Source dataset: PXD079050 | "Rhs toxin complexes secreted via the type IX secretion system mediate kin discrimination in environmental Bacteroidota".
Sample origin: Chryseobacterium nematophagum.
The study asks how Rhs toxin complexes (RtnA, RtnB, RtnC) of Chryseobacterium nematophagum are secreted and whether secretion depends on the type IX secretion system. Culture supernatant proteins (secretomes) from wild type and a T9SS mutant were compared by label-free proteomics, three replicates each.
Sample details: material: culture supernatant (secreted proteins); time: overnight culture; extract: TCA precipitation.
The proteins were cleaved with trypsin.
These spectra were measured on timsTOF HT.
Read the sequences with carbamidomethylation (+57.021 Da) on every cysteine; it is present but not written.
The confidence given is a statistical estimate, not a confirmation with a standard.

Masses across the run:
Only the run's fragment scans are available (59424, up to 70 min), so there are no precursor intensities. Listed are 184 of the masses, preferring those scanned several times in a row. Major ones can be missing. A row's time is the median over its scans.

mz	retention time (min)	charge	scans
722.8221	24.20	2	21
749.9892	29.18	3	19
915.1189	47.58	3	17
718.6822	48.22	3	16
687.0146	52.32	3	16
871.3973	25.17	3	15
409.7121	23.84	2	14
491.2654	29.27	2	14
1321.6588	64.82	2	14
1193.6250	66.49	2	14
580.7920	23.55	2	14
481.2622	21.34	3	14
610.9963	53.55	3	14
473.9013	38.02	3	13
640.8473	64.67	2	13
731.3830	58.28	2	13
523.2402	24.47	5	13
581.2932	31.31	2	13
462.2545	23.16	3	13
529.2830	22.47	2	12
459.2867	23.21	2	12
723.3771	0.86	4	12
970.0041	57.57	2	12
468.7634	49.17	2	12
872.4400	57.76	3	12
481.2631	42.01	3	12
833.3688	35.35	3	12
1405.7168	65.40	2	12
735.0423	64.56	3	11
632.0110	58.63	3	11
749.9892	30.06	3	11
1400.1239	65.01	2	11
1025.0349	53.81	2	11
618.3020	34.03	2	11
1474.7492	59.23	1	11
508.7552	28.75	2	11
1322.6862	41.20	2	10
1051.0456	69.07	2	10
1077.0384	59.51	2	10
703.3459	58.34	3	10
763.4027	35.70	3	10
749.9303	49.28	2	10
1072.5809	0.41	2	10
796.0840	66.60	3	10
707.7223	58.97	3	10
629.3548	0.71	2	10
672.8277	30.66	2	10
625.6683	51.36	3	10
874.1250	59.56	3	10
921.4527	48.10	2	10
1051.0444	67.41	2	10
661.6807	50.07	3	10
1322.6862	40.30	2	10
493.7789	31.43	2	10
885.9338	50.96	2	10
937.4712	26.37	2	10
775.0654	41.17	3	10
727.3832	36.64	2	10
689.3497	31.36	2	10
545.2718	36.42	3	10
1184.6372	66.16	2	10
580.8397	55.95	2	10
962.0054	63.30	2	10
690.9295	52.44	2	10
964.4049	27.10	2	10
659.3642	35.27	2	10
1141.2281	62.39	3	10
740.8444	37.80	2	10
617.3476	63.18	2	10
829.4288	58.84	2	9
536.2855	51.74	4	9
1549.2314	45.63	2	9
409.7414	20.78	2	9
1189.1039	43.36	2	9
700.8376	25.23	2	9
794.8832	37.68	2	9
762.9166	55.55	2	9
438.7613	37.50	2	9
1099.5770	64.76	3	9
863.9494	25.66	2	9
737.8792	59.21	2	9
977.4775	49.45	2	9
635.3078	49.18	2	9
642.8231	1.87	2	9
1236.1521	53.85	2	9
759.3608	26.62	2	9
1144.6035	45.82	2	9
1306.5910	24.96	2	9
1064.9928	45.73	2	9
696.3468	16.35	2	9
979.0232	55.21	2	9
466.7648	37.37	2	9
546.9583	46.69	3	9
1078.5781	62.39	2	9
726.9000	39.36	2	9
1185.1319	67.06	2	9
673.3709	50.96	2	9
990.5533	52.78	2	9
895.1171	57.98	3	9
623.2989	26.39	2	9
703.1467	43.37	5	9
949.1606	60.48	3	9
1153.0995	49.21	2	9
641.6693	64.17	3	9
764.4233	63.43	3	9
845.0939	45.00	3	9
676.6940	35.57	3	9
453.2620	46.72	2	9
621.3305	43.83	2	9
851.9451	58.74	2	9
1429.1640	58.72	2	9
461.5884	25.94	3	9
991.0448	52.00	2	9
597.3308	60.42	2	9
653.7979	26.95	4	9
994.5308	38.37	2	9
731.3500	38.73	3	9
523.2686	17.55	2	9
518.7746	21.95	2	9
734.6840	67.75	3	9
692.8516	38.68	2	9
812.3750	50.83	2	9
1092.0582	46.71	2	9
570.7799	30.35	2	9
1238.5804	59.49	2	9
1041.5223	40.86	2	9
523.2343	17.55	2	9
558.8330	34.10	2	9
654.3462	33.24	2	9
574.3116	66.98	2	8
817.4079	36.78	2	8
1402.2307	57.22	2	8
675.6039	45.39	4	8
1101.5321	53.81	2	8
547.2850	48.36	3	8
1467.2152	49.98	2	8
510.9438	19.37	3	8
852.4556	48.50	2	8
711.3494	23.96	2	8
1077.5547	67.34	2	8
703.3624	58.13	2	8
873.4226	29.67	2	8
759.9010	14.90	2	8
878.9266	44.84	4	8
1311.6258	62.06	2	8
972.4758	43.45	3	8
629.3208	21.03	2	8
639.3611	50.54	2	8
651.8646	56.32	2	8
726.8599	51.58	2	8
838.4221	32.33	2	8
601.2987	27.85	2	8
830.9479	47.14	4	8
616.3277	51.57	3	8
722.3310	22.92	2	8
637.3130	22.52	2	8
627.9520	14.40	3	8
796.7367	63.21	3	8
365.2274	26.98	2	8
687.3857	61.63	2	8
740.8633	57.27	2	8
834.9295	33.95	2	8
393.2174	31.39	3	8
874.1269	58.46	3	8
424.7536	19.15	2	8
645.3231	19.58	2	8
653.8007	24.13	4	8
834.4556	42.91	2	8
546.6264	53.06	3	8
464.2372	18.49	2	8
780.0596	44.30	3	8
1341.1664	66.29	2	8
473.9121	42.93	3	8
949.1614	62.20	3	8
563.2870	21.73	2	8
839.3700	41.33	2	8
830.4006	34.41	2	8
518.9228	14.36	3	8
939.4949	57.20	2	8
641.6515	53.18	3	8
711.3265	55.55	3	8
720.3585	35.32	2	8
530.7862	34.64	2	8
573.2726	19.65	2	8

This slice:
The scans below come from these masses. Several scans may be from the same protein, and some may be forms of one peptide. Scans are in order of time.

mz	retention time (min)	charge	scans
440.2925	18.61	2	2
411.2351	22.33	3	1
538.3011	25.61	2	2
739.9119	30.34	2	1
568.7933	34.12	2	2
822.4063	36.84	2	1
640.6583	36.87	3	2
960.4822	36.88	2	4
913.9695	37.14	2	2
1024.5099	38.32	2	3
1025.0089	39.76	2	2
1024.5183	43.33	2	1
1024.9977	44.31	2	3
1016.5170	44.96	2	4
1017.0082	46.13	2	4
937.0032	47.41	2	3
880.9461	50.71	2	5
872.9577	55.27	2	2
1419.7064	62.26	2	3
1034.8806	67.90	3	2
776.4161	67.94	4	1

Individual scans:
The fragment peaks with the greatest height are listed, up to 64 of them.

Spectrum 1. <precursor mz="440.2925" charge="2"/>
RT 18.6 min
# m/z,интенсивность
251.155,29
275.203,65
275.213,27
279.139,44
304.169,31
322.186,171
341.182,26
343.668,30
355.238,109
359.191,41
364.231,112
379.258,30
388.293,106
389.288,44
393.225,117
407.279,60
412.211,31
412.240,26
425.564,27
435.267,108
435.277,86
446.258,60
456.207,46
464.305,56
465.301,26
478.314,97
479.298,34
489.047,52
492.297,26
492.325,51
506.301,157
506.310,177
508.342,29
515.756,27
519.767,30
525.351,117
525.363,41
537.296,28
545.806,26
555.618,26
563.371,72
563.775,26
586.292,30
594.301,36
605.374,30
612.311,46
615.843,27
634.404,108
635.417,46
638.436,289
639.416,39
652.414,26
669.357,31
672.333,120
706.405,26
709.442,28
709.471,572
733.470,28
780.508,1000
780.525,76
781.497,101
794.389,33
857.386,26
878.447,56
Candidate: VAALHLKK, high
Marked peaks:
| m/z | ion |
|---|---|
| 275.20 | y2 |
| 388.29 | y3 |
| 525.35 | y4 |
| 638.44 | y5 |
| 709.47 | y6 |
| 780.51 | y7 |
| 355.24 | b4 |
| 492.30 | b5 |
| 605.37 | b6 |
| 733.47 | b7 |
| 322.19 | int(ALH) |
| 364.23 | int(LHL) |
| 393.23 | int(AALH) |

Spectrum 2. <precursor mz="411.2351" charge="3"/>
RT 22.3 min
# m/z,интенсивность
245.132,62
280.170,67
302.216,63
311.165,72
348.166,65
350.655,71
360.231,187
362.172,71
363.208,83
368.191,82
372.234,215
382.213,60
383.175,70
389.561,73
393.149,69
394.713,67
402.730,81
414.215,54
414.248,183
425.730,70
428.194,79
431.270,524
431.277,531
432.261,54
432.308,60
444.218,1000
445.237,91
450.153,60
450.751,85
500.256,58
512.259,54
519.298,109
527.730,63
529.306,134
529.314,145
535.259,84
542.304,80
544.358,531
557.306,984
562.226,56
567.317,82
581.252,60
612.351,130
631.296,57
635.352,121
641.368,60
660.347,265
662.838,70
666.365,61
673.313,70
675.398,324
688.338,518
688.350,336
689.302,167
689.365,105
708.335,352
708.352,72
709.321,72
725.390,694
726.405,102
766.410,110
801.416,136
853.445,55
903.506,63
Candidate: RATDLMLAGKR, high
Marked peaks:
| m/z | ion |
|---|---|
| 360.23 | y3 |
| 431.27 | y4 |
| 544.36 | y5 |
| 675.40 | y6 |
| 903.51 | y8 |
| 444.22 | b4 |
| 557.31 | b5 |
| 688.35 | b6 |
| 801.42 | b7 |
| 414.25 | y4-NH3 |
| 529.31 | a5 |
| 660.35 | a6 |
| 245.13 | int(LM) |

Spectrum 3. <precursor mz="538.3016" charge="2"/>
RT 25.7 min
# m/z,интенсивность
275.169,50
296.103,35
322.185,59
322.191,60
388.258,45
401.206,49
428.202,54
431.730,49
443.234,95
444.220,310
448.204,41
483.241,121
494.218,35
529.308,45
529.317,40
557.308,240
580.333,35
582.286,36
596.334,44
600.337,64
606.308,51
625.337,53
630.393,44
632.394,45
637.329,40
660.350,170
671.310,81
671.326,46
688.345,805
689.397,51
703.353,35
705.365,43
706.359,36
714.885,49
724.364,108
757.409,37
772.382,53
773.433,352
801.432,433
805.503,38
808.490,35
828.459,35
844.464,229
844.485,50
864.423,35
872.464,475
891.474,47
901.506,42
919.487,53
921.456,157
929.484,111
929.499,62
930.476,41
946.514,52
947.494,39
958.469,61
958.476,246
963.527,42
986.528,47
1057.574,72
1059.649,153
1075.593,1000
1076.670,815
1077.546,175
Against scan 2, the neutral mass is about 156.09 Da lighter. Recurring here: that scan's b4, b5, b6 and b7. Shifted by that mass: scan 2's y4 to 275.17 (y3 here), y5 to 388.26 (y4 here).
Candidate: RATDLMLAGK, high
Marked peaks:
| m/z | ion |
|---|---|
| 275.17 | y3 |
| 388.26 | y4 |
| 919.49 | y9 |
| 444.22 | b4 |
| 557.31 | b5 |
| 688.35 | b6 |
| 801.43 | b7 |
| 872.46 | b8 |
| 929.48 | b9 |
| 671.31 | b6-NH3 |
| 529.31 | a5 |
| 660.35 | a6 |
| 773.43 | a7 |
| 1075.59 | precursor |
| 401.21 | int(ATDL) |

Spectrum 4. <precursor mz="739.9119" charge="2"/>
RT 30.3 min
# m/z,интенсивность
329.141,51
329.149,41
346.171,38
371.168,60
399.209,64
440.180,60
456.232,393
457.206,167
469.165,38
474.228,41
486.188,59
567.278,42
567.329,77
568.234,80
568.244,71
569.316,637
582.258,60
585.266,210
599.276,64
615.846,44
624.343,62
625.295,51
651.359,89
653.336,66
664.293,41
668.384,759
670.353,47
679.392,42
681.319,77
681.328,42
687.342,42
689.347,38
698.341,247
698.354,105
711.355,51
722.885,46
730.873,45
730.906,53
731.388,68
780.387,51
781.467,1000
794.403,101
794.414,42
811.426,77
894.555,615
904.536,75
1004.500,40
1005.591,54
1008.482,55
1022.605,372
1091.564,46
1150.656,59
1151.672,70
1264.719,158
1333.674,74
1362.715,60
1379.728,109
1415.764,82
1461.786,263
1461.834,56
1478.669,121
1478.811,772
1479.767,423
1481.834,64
Candidate: VDNQQIIVLGHSR, high
Marked peaks:
| m/z | ion |
|---|---|
| 399.21 | y3 |
| 456.23 | y4 |
| 569.32 | y5 |
| 668.38 | y6 |
| 781.47 | y7 |
| 894.56 | y8 |
| 1022.61 | y9 |
| 1150.66 | y10 |
| 1264.72 | y11 |
| 1379.73 | y12 |
| 329.15 | b3 |
| 457.21 | b4 |
| 585.27 | b5 |
| 698.34 | b6 |
| 811.43 | b7 |
| 651.36 | y6-NH3 |
| 567.33 | y10-NH3 2+ |
| 624.34 | y11-NH3 2+ |
| 1362.72 | y12-NH3 |
| 440.18 | b4-NH3 |
| 568.23 | b5-NH3 |
| 681.32 | b6-NH3 |
| 794.40 | b7-NH3 |
| 1005.59 | b9-H2O |
| 670.35 | a6 |
| 730.91 | precursor-H2O 2+ |
| 731.39 | precursor-NH3 2+ |
| 1478.81 | precursor |
| 371.17 | int(NQQ) |

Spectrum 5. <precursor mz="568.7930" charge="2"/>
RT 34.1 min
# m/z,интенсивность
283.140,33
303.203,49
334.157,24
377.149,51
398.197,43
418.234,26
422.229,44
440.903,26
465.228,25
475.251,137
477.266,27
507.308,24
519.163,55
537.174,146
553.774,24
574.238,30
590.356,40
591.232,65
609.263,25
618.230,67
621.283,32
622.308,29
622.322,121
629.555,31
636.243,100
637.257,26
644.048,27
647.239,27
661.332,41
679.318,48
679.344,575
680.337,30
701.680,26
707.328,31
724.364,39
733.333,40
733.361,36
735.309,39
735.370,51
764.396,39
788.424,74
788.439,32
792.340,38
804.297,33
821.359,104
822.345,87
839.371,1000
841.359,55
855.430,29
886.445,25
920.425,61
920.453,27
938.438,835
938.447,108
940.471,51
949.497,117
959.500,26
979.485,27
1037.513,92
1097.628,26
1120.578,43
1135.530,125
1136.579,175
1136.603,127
Candidate: VVVCGFGDVGK, high
Marked peaks:
| m/z | ion |
|---|---|
| 303.20 | y3 |
| 418.23 | y4 |
| 475.25 | y5 |
| 622.32 | y6 |
| 679.34 | y7 |
| 839.37 | y8 |
| 938.44 | y9 |
| 1037.51 | y10 |
| 661.33 | y7-H2O |
| 821.36 | y8-H2O |
| 822.35 | y8-NH3 |
| 920.43 | y9-H2O |
| 1136.58 | precursor |
| 377.15 | int(GFGD) |

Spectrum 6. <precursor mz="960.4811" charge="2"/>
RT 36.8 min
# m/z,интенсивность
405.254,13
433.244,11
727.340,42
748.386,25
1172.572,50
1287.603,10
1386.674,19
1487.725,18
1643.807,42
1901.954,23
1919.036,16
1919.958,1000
Candidate: YIGVTVDGPYKPEYYR, fairly high
Marked peaks:
| m/z | ion |
|---|---|
| 727.34 | y5 |
| 1172.57 | y9 |
| 1287.60 | y10 |
| 1386.67 | y11 |
| 1487.73 | y12 |
| 1643.81 | y14 |
| 433.24 | b4 |
| 748.39 | b7 |
| 1919.96 | precursor |

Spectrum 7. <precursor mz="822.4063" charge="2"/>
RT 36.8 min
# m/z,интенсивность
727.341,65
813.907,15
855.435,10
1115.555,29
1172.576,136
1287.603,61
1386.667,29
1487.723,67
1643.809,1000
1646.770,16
Against scan 6, the neutral mass is about 276.15 Da lighter. Recurring here: that scan's y5, y9, y10, y11 and y12.
Candidate: GVTVDGPYKPEYYR, high
Marked peaks:
| m/z | ion |
|---|---|
| 727.34 | y5 |
| 855.44 | y6 |
| 1115.56 | y8 |
| 1172.58 | y9 |
| 1287.60 | y10 |
| 1386.67 | y11 |
| 1487.72 | y12 |
| 1643.81 | precursor |

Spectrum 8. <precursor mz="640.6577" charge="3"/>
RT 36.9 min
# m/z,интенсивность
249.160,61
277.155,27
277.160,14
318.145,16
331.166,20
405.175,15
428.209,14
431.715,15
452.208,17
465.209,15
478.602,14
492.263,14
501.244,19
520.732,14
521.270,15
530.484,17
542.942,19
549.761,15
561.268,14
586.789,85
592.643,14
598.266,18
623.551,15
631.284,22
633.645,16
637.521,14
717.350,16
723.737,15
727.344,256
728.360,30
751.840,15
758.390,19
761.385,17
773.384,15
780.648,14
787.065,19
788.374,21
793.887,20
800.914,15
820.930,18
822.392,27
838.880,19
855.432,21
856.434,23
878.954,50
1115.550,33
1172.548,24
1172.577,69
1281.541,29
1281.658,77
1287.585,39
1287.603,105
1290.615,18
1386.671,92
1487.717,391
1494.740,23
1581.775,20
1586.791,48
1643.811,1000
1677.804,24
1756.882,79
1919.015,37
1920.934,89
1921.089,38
Same neutral mass as scan 6, at another charge and at about the same time. The peaks in common include scan 6's y5, y9, y10, y11, y12 and y14.
Candidate: YIGVTVDGPYKPEYYR, high
Marked peaks:
| m/z | ion |
|---|---|
| 501.24 | y3 |
| 727.34 | y5 |
| 855.43 | y6 |
| 1115.55 | y8 |
| 1172.58 | y9 |
| 586.79 | y9 2+ |
| 1287.60 | y10 |
| 1386.67 | y11 |
| 1487.72 | y12 |
| 1586.79 | y13 |
| 793.89 | y13 2+ |
| 1643.81 | y14 |
| 822.39 | y14 2+ |
| 1756.88 | y15 |
| 878.95 | y15 2+ |
| 277.16 | b2 |
| 549.76 | y8-NH3 2+ |
| 249.16 | a2 |
| 318.15 | int(GPY) |

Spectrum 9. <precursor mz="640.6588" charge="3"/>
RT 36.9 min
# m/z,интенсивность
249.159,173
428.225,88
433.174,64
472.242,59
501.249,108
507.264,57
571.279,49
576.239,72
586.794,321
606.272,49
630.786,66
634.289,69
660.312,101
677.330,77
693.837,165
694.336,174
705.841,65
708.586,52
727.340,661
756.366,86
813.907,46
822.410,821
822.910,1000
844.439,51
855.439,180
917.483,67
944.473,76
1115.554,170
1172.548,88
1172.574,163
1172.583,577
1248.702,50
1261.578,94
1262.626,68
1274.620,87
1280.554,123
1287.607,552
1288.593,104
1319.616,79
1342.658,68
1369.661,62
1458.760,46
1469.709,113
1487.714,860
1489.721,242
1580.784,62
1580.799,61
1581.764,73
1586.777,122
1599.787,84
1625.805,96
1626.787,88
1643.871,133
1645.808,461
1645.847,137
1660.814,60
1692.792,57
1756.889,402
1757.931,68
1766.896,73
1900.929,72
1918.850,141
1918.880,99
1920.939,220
The same precursor as scan 8 and at about the same time. Shared peaks include that scan's y8, y9, y9 2+, y10, y12, y13, y14 2+ and y15.
Candidate: YIGVTVDGPYKPEYYR, high
Marked peaks:
| m/z | ion |
|---|---|
| 501.25 | y3 |
| 727.34 | y5 |
| 855.44 | y6 |
| 428.23 | y6 2+ |
| 1115.55 | y8 |
| 1172.57 | y9 |
| 586.79 | y9 2+ |
| 1287.61 | y10 |
| 693.84 | y11 2+ |
| 1487.71 | y12 |
| 1586.78 | y13 |
| 822.41 | y14 2+ |
| 1756.89 | y15 |
| 1369.66 | y11-NH3 |
| 1469.71 | y12-H2O |
| 1625.81 | y14-H2O |
| 1626.79 | y14-NH3 |
| 813.91 | y14-NH3 2+ |
| 249.16 | a2 |
| 433.17 | int(DGPY) |
| 694.34 | y11 2+ isotope |
| 822.91 | y14 2+ isotope |

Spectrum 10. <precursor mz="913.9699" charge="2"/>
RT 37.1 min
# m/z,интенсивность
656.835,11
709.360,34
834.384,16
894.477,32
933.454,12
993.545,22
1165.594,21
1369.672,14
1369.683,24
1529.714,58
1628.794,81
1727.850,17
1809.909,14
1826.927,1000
Against scan 5, this peptide measures about 690.35 Da heavier. Shifted by that mass: scan 5's y3 to 993.55 (y10 here), y5 to 1165.59 (y12 here), y7 to 1369.68 (y14 here), y8 to 1529.71 (y15 here), y9 to 1628.79 (y16 here).
Candidate: VVVCGFGDVGKGTAASFR, high
Marked peaks:
| m/z | ion |
|---|---|
| 709.36 | y7 |
| 894.48 | y9 |
| 993.55 | y10 |
| 1165.59 | y12 |
| 656.84 | y13 2+ |
| 1369.68 | y14 |
| 1529.71 | y15 |
| 1628.79 | y16 |
| 1727.85 | y17 |
| 834.38 | b8 |
| 933.45 | b9 |
| 1826.93 | precursor |

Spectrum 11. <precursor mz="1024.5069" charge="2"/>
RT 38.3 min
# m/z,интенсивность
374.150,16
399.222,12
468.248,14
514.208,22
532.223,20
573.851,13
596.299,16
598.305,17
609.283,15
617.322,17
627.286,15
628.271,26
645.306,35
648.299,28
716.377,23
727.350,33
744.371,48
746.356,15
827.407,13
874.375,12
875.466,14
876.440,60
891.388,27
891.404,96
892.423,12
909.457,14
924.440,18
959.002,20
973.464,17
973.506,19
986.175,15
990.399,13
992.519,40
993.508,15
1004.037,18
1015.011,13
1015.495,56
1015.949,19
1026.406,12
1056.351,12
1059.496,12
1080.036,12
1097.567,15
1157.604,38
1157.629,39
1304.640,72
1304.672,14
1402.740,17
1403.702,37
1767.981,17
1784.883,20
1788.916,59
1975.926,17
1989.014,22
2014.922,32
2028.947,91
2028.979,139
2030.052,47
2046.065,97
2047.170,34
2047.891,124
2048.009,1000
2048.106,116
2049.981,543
Candidate: MQNGTLVM[+15.9949]PAINVNDSVTK, high
Marked peaks:
| m/z | ion |
|---|---|
| 876.44 | y8 |
| 1157.60 | y11 |
| 1304.64 | y12 |
| 1403.70 | y13 |
| 1788.92 | y17 |
| 959.00 | y18 2+ |
| 374.15 | b3 |
| 532.22 | b5 |
| 645.31 | b6 |
| 744.37 | b7 |
| 891.40 | b8 |
| 1059.50 | b10 |
| 514.21 | b5-H2O |
| 627.29 | b6-H2O |
| 628.27 | b6-NH3 |
| 727.35 | b7-NH3 |
| 827.41 | b8-CH4SO |
| 874.38 | b8-NH3 |
| 716.38 | a7 |
| 992.52 | precursor-CH4SO 2+ |
| 1015.50 | precursor-H2O 2+ |
| 2048.01 | precursor |

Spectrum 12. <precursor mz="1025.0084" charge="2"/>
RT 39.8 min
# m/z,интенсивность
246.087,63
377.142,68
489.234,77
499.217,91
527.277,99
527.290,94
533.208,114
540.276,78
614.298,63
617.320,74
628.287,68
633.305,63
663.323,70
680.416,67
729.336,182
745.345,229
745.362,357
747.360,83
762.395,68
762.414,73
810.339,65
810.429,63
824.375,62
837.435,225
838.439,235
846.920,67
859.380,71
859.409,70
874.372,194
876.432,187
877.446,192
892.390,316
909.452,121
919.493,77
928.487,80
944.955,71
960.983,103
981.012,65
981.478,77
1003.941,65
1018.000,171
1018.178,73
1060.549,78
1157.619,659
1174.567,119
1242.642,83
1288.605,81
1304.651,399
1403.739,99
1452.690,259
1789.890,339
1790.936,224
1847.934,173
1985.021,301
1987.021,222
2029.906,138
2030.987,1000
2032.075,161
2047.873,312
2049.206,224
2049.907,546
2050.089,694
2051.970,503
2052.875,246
Against scan 11, the neutral mass is about 1.00 Da heavier. The peaks in common include that scan's y8, y11 and y12. Shifted by that mass: that scan's b7 to 745.36, b8 to 892.39, y17 to 1789.89.
Candidate: MQN[+0.9840]GTLVM[+15.9949]PAINVNDSVTK, fairly high
Marked peaks:
| m/z | ion |
|---|---|
| 663.32 | y6 |
| 762.40 | y7 |
| 876.43 | y8 |
| 1060.55 | y10 |
| 1157.62 | y11 |
| 1304.65 | y12 |
| 1403.74 | y13 |
| 1789.89 | y17 |
| 533.21 | b5 |
| 745.36 | b7 |
| 892.39 | b8 |
| 859.41 | y8-NH3 |
| 628.29 | b6-H2O |
| 874.37 | b8-H2O |

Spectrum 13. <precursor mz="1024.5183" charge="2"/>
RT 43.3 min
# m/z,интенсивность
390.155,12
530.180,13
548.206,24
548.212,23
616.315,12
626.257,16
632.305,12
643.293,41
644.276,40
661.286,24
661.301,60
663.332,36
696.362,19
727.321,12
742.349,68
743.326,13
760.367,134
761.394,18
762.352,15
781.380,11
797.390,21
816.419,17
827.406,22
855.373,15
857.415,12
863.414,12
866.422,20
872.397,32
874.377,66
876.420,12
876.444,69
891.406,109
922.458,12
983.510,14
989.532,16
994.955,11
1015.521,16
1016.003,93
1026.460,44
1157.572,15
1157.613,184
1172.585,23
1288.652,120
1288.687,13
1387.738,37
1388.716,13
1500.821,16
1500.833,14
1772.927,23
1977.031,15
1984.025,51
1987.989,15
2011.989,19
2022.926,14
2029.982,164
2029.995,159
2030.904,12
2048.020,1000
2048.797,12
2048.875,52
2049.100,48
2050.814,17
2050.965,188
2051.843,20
Same precursor as scan 11, but 5 min later. A modification may sit on another residue here, which would move the fragments between the two sites. Recurring here: that scan's b8, y8 and y11.
Candidate: M[+15.9949]QNGTLVMPAINVNDSVTK, fairly high
Marked peaks:
| m/z | ion |
|---|---|
| 663.33 | y6 |
| 876.44 | y8 |
| 989.53 | y9 |
| 1157.61 | y11 |
| 1288.65 | y12 |
| 1387.74 | y13 |
| 1500.82 | y14 |
| 1772.93 | y17 |
| 548.21 | b5 |
| 661.30 | b6 |
| 760.37 | b7 |
| 891.41 | b8 |
| 1172.59 | b11 |
| 643.29 | b6-H2O |
| 644.28 | b6-NH3 |
| 742.35 | b7-H2O |
| 743.33 | b7-NH3 |
| 827.41 | b8-CH4SO |
| 874.38 | b8-NH3 |
| 863.41 | a8 |
| 1015.52 | precursor-H2O 2+ |
| 1016.00 | precursor-NH3 2+ |
| 2048.02 | precursor |

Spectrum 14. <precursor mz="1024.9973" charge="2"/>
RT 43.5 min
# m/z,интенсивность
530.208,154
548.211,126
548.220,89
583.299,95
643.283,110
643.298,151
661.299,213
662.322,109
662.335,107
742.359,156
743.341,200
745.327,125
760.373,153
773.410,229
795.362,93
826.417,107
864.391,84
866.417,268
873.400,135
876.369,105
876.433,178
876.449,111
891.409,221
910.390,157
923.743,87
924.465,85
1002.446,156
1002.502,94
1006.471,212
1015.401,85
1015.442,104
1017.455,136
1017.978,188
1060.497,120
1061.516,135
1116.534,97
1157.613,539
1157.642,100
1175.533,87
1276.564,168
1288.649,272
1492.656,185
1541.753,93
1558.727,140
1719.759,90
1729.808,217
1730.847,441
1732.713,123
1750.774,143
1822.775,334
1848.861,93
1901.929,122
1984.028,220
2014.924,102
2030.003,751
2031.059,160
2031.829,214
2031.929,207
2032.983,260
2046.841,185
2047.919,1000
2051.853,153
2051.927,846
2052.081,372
Candidate: M[+15.9949]QNGTLVMPAINVNDSVTK isolated at M+1, low
Marked peaks:
| m/z | ion |
|---|---|
| 876.45 | y8 |
| 1157.61 | y11 |
| 1288.65 | y12 |
| 548.21 | b5 |
| 661.30 | b6 |
| 760.37 | b7 |
| 891.41 | b8 |
| 1901.93 | b18 |
| 530.21 | b5-H2O |
| 643.28 | b6-H2O |
| 742.36 | b7-H2O |
| 743.34 | b7-NH3 |
| 873.40 | b8-H2O |
| 924.47 | b9-CH4SO |

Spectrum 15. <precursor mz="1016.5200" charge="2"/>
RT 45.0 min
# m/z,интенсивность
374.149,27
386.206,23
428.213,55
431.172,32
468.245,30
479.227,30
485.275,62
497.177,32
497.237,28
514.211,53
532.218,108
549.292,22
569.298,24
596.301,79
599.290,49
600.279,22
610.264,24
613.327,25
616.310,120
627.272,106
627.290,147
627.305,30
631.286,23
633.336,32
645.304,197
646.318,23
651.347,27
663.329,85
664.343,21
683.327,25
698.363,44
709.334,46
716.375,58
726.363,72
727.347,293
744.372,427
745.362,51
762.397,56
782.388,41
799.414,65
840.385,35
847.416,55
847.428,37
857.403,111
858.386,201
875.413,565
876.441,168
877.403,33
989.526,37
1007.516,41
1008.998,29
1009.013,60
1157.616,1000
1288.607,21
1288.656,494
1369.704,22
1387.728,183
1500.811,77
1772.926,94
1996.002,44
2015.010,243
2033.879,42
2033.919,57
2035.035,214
Relative to scan 11, this peptide measures about 15.97 Da lighter. The peaks in common include that scan's b3, b5, b6, b7, y8 and y11. Shifted by that mass: that scan's b8 to 875.41, y12 to 1288.66, y13 to 1387.73, y17 to 1772.93.
Candidate: MQNGTLVMPAINVNDSVTK, high
Marked peaks:
| m/z | ion |
|---|---|
| 549.29 | y5 |
| 663.33 | y6 |
| 762.40 | y7 |
| 876.44 | y8 |
| 989.53 | y9 |
| 1157.62 | y11 |
| 1288.66 | y12 |
| 1387.73 | y13 |
| 1500.81 | y14 |
| 1772.93 | y17 |
| 374.15 | b3 |
| 431.17 | b4 |
| 532.22 | b5 |
| 645.30 | b6 |
| 744.37 | b7 |
| 875.41 | b8 |
| 1369.70 | b13 |
| 514.21 | b5-H2O |
| 627.29 | b6-H2O |
| 726.36 | b7-H2O |
| 727.35 | b7-NH3 |
| 857.40 | b8-H2O |
| 858.39 | b8-NH3 |
| 716.38 | a7 |
| 847.42 | a8 |
| 1007.52 | precursor-H2O 2+ |
| 386.21 | int(NGTL) |

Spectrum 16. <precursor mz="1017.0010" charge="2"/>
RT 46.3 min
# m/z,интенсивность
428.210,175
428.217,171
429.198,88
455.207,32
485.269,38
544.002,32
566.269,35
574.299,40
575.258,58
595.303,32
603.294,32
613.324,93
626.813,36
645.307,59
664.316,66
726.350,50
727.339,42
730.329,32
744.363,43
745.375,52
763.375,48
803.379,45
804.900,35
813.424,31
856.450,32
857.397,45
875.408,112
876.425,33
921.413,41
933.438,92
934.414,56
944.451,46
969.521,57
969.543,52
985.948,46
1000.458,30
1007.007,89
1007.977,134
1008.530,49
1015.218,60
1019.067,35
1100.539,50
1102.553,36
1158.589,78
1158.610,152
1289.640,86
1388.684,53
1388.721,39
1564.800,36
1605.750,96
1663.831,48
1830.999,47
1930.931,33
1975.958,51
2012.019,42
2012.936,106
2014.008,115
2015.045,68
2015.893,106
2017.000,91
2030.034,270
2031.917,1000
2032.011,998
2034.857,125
Candidate: no confident match

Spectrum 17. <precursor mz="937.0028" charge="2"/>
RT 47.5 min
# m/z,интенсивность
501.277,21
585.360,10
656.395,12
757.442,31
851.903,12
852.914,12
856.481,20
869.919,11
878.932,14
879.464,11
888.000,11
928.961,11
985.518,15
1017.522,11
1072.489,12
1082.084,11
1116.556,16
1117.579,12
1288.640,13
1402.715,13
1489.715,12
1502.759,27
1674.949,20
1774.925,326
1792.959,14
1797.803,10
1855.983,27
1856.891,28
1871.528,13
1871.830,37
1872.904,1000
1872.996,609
Candidate: KEITLAEAEMPGLMAIR, fairly high
Marked peaks:
| m/z | ion |
|---|---|
| 757.44 | y7 |
| 1017.52 | y9 |
| 1288.64 | y12 |
| 1502.76 | y14 |
| 585.36 | b5 |
| 656.40 | b6 |
| 856.48 | b8 |
| 985.52 | b9 |
| 1116.56 | b10 |
| 1873.00 | precursor |

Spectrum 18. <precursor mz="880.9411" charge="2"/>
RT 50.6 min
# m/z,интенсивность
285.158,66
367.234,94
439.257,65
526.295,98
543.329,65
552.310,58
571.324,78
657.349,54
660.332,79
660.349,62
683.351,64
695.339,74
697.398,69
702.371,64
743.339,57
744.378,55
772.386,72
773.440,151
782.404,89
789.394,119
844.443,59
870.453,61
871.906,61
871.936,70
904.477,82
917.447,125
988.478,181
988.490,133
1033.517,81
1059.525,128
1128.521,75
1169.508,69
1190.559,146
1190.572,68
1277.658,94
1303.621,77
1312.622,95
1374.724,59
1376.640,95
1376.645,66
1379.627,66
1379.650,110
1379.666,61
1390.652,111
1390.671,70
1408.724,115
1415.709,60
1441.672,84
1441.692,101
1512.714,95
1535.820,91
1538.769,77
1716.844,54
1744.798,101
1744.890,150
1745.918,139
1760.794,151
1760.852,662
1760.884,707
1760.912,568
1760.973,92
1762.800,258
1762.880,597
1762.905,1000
Candidate: EITLAEAEMPGLM[+15.9949]AIR, fairly high
Marked peaks:
| m/z | ion |
|---|---|
| 773.44 | y7 |
| 904.48 | y8 |
| 1033.52 | y9 |
| 657.35 | b6 |
| 988.48 | b9 |
| 439.26 | b4-H2O |
| 871.94 | precursor-H2O 2+ |
| 1760.91 | precursor |

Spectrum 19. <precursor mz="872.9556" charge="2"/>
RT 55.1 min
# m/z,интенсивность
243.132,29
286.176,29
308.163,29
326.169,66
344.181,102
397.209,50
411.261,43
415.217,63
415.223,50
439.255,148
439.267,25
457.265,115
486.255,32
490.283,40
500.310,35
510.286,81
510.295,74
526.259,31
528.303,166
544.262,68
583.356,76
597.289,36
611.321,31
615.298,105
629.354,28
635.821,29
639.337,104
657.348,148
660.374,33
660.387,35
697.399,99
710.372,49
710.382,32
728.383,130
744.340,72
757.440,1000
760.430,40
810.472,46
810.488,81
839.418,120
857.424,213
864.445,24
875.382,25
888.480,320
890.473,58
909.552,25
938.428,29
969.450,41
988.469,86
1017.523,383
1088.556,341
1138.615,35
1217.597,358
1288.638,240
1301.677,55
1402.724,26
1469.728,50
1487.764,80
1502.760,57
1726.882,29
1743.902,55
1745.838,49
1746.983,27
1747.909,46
Compared with scan 18, this peptide measures about 15.97 Da lighter. The peaks in common include scan 18's b6 and b9. Shifted by that mass: scan 18's y9 to 1017.52.
Candidate: EITLAEAEMPGLMAIR, high
Marked peaks:
| m/z | ion |
|---|---|
| 490.28 | y4 |
| 660.39 | y6 |
| 757.44 | y7 |
| 888.48 | y8 |
| 1017.52 | y9 |
| 1088.56 | y10 |
| 1217.60 | y11 |
| 1288.64 | y12 |
| 1502.76 | y14 |
| 243.13 | b2 |
| 344.18 | b3 |
| 457.27 | b4 |
| 528.30 | b5 |
| 657.35 | b6 |
| 728.38 | b7 |
| 857.42 | b8 |
| 988.47 | b9 |
| 635.82 | y12-H2O 2+ |
| 326.17 | b3-H2O |
| 439.26 | b4-H2O |
| 510.30 | b5-H2O |
| 639.34 | b6-H2O |
| 710.37 | b7-H2O |
| 839.42 | b8-H2O |
| 500.31 | a5 |
| 629.35 | a6 |
| 864.45 | precursor-NH3 2+ |
| 286.18 | int(TLA) |
| 415.22 | int(TLAE) |

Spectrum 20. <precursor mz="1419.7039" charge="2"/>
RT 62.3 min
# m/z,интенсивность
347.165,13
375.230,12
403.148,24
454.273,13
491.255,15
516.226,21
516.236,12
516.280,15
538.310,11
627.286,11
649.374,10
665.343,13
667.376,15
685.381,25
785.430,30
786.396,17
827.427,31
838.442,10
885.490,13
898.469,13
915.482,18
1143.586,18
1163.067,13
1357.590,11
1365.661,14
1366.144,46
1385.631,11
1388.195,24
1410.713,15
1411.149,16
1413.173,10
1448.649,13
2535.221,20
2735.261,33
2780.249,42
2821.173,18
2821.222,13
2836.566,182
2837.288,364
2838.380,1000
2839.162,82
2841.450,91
Candidate: GAGSIVTVTEIDPICALQAAM[+15.9949]EGYEVK, low
Marked peaks:
| m/z | ion |
|---|---|
| 375.23 | y3 |
| 685.38 | b8 |
| 915.48 | b10 |
| 1143.59 | b12 |
| 667.38 | b8-H2O |
| 1410.71 | precursor-H2O 2+ |
| 2838.38 | precursor |

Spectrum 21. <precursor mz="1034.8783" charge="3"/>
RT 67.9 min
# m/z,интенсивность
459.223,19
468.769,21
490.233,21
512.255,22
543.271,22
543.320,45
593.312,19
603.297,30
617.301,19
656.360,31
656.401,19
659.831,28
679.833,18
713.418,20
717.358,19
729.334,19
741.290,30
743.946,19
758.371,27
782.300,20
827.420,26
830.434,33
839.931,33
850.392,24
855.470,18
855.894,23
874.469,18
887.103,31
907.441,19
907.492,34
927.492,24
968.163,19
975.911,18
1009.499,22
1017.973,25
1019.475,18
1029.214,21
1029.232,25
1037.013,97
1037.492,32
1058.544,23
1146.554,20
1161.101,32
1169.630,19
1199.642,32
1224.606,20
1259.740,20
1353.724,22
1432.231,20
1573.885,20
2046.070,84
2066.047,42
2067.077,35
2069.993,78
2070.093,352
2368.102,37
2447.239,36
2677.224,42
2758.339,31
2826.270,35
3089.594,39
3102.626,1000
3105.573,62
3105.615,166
Candidate: KLDSVIENADIIITTTGNFNIVQGSHFR, fairly high
Marked peaks:
| m/z | ion |
|---|---|
| 603.30 | y5 |
| 830.43 | y7 |
| 659.83 | y11 2+ |
| 839.93 | y15 2+ |
| 2447.24 | y22 |
| 543.32 | b5 |
| 656.40 | b6 |
| 543.27 | b10 2+ |
| 656.36 | b12 2+ |
| 2046.07 | b19 |
| 679.83 | y12-NH3 2+ |
| 1058.54 | y19-NH3 2+ |
| 855.47 | b16-H2O 2+ |
| 1029.21 | precursor-NH3 3+ |
| 3102.63 | precursor |

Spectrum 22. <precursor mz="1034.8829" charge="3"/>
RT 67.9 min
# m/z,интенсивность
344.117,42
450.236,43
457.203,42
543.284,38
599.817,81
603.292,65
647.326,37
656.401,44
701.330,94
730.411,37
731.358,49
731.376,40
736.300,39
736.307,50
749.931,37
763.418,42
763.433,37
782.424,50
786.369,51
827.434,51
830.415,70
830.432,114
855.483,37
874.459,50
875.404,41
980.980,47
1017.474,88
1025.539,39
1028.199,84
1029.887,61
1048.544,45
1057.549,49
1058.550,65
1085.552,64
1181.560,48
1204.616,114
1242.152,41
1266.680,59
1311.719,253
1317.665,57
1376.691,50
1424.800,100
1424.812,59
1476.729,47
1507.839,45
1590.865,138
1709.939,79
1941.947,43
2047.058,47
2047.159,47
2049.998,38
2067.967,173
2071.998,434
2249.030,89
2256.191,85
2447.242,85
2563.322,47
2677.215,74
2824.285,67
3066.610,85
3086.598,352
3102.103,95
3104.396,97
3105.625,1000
Same precursor as scan 21 and at about the same time. Recurring here: that scan's b6, b10 2+, y5, y7 and y22.
Candidate: KLDSVIENADIIITTTGNFNIVQGSHFR, fairly high
Marked peaks:
| m/z | ion |
|---|---|
| 603.29 | y5 |
| 731.36 | y6 |
| 830.43 | y7 |
| 1057.55 | y9 |
| 1204.62 | y10 |
| 1476.73 | y13 |
| 2447.24 | y22 |
| 656.40 | b6 |
| 1085.55 | b10 |
| 543.28 | b10 2+ |
| 599.82 | b11 2+ |
| 1311.72 | b12 |
| 1424.80 | b13 |
| 763.43 | b14 2+ |
| 1058.55 | y19-NH3 2+ |
| 1507.84 | b14-H2O |
| 1709.94 | b16-H2O |
| 855.48 | b16-H2O 2+ |
| 2256.19 | b21-NH3 |
| 1242.15 | b23-NH3 2+ |

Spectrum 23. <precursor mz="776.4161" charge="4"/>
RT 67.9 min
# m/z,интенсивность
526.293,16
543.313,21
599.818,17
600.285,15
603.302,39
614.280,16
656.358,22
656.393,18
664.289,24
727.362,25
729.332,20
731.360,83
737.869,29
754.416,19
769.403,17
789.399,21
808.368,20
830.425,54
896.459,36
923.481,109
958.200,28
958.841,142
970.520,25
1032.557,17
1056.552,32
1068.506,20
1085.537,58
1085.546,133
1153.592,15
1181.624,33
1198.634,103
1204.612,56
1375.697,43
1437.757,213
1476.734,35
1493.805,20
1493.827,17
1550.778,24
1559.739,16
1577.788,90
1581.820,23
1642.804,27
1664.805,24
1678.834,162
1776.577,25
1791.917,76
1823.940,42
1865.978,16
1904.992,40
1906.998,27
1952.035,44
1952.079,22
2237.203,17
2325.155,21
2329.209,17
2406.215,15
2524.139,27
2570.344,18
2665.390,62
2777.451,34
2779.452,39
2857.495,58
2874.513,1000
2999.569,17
The same neutral mass as scan 22, at another charge and at about the same time. Recurring here: that scan's b6, b10, b11 2+, y5, y6, y7, y10 and y13.
Candidate: KLDSVIENADIIITTTGNFNIVQGSHFR, high
Marked peaks:
| m/z | ion |
|---|---|
| 603.30 | y5 |
| 731.36 | y6 |
| 830.43 | y7 |
| 1204.61 | y10 |
| 1375.70 | y12 |
| 1476.73 | y13 |
| 1577.79 | y14 |
| 789.40 | y14 2+ |
| 1678.83 | y15 |
| 1791.92 | y16 |
| 896.46 | y16 2+ |
| 1904.99 | y17 |
| 543.31 | b5 |
| 656.39 | b6 |
| 970.52 | b9 |
| 1085.55 | b10 |
| 1198.63 | b11 |
| 599.82 | b11 2+ |
| 656.36 | b12 2+ |
| 526.29 | b5-NH3 |
| 1068.51 | b10-NH3 |
| 754.42 | b14-H2O 2+ |

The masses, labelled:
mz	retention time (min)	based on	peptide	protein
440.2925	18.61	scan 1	VAALHLKK	ahcY
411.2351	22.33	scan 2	RATDLMLAGKR	ahcY
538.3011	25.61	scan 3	RATDLMLAGK	ahcY
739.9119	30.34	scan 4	VDNQQIIVLGHSR	Alpha/beta fold hydrolase (A0A3M7LBQ2)
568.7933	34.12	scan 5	VVVCGFGDVGK	ahcY
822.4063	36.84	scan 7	GVTVDGPYKPEYYR	ahcY
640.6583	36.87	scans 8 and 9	YIGVTVDGPYKPEYYR	ahcY
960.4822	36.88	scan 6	YIGVTVDGPYKPEYYR	ahcY
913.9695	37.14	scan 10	VVVCGFGDVGKGTAASFR	ahcY
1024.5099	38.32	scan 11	MQNGTLVM[+15.9949]PAINVNDSVTK	ahcY
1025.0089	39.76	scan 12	MQN[+0.9840]GTLVM[+15.9949]PAINVNDSVTK	ahcY
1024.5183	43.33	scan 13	M[+15.9949]QNGTLVMPAINVNDSVTK	ahcY
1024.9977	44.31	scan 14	M[+15.9949]QNGTLVMPAINVNDSVTK isolated at M+1 (only a guess)	ahcY, if the peptide is right
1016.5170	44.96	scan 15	MQNGTLVMPAINVNDSVTK	ahcY
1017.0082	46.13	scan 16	not assigned	-
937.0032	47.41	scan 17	KEITLAEAEMPGLMAIR	ahcY
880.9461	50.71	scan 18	EITLAEAEMPGLM[+15.9949]AIR	ahcY
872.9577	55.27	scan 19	EITLAEAEMPGLMAIR	ahcY
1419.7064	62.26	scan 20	GAGSIVTVTEIDPICALQAAM[+15.9949]EGYEVK (uncertain)	ahcY, if the peptide is right
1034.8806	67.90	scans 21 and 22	KLDSVIENADIIITTTGNFNIVQGSHFR	ahcY
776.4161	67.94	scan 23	KLDSVIENADIIITTTGNFNIVQGSHFR	ahcY

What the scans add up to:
- Scans 1, 2, 3, 5, 6, 7, 8, 9, 10, 11, 12, 13, 15, 17, 18, 19, 21, 22 and 23: 11 peptides of Adenosylhomocysteinase (ahcY, A0A3M7TG64). These scans cover residues 23-39, 173-191, 210-238, 266-293, 399-406 and 421-436 of its 437 residues. Scans 14 and 20 may belong here too.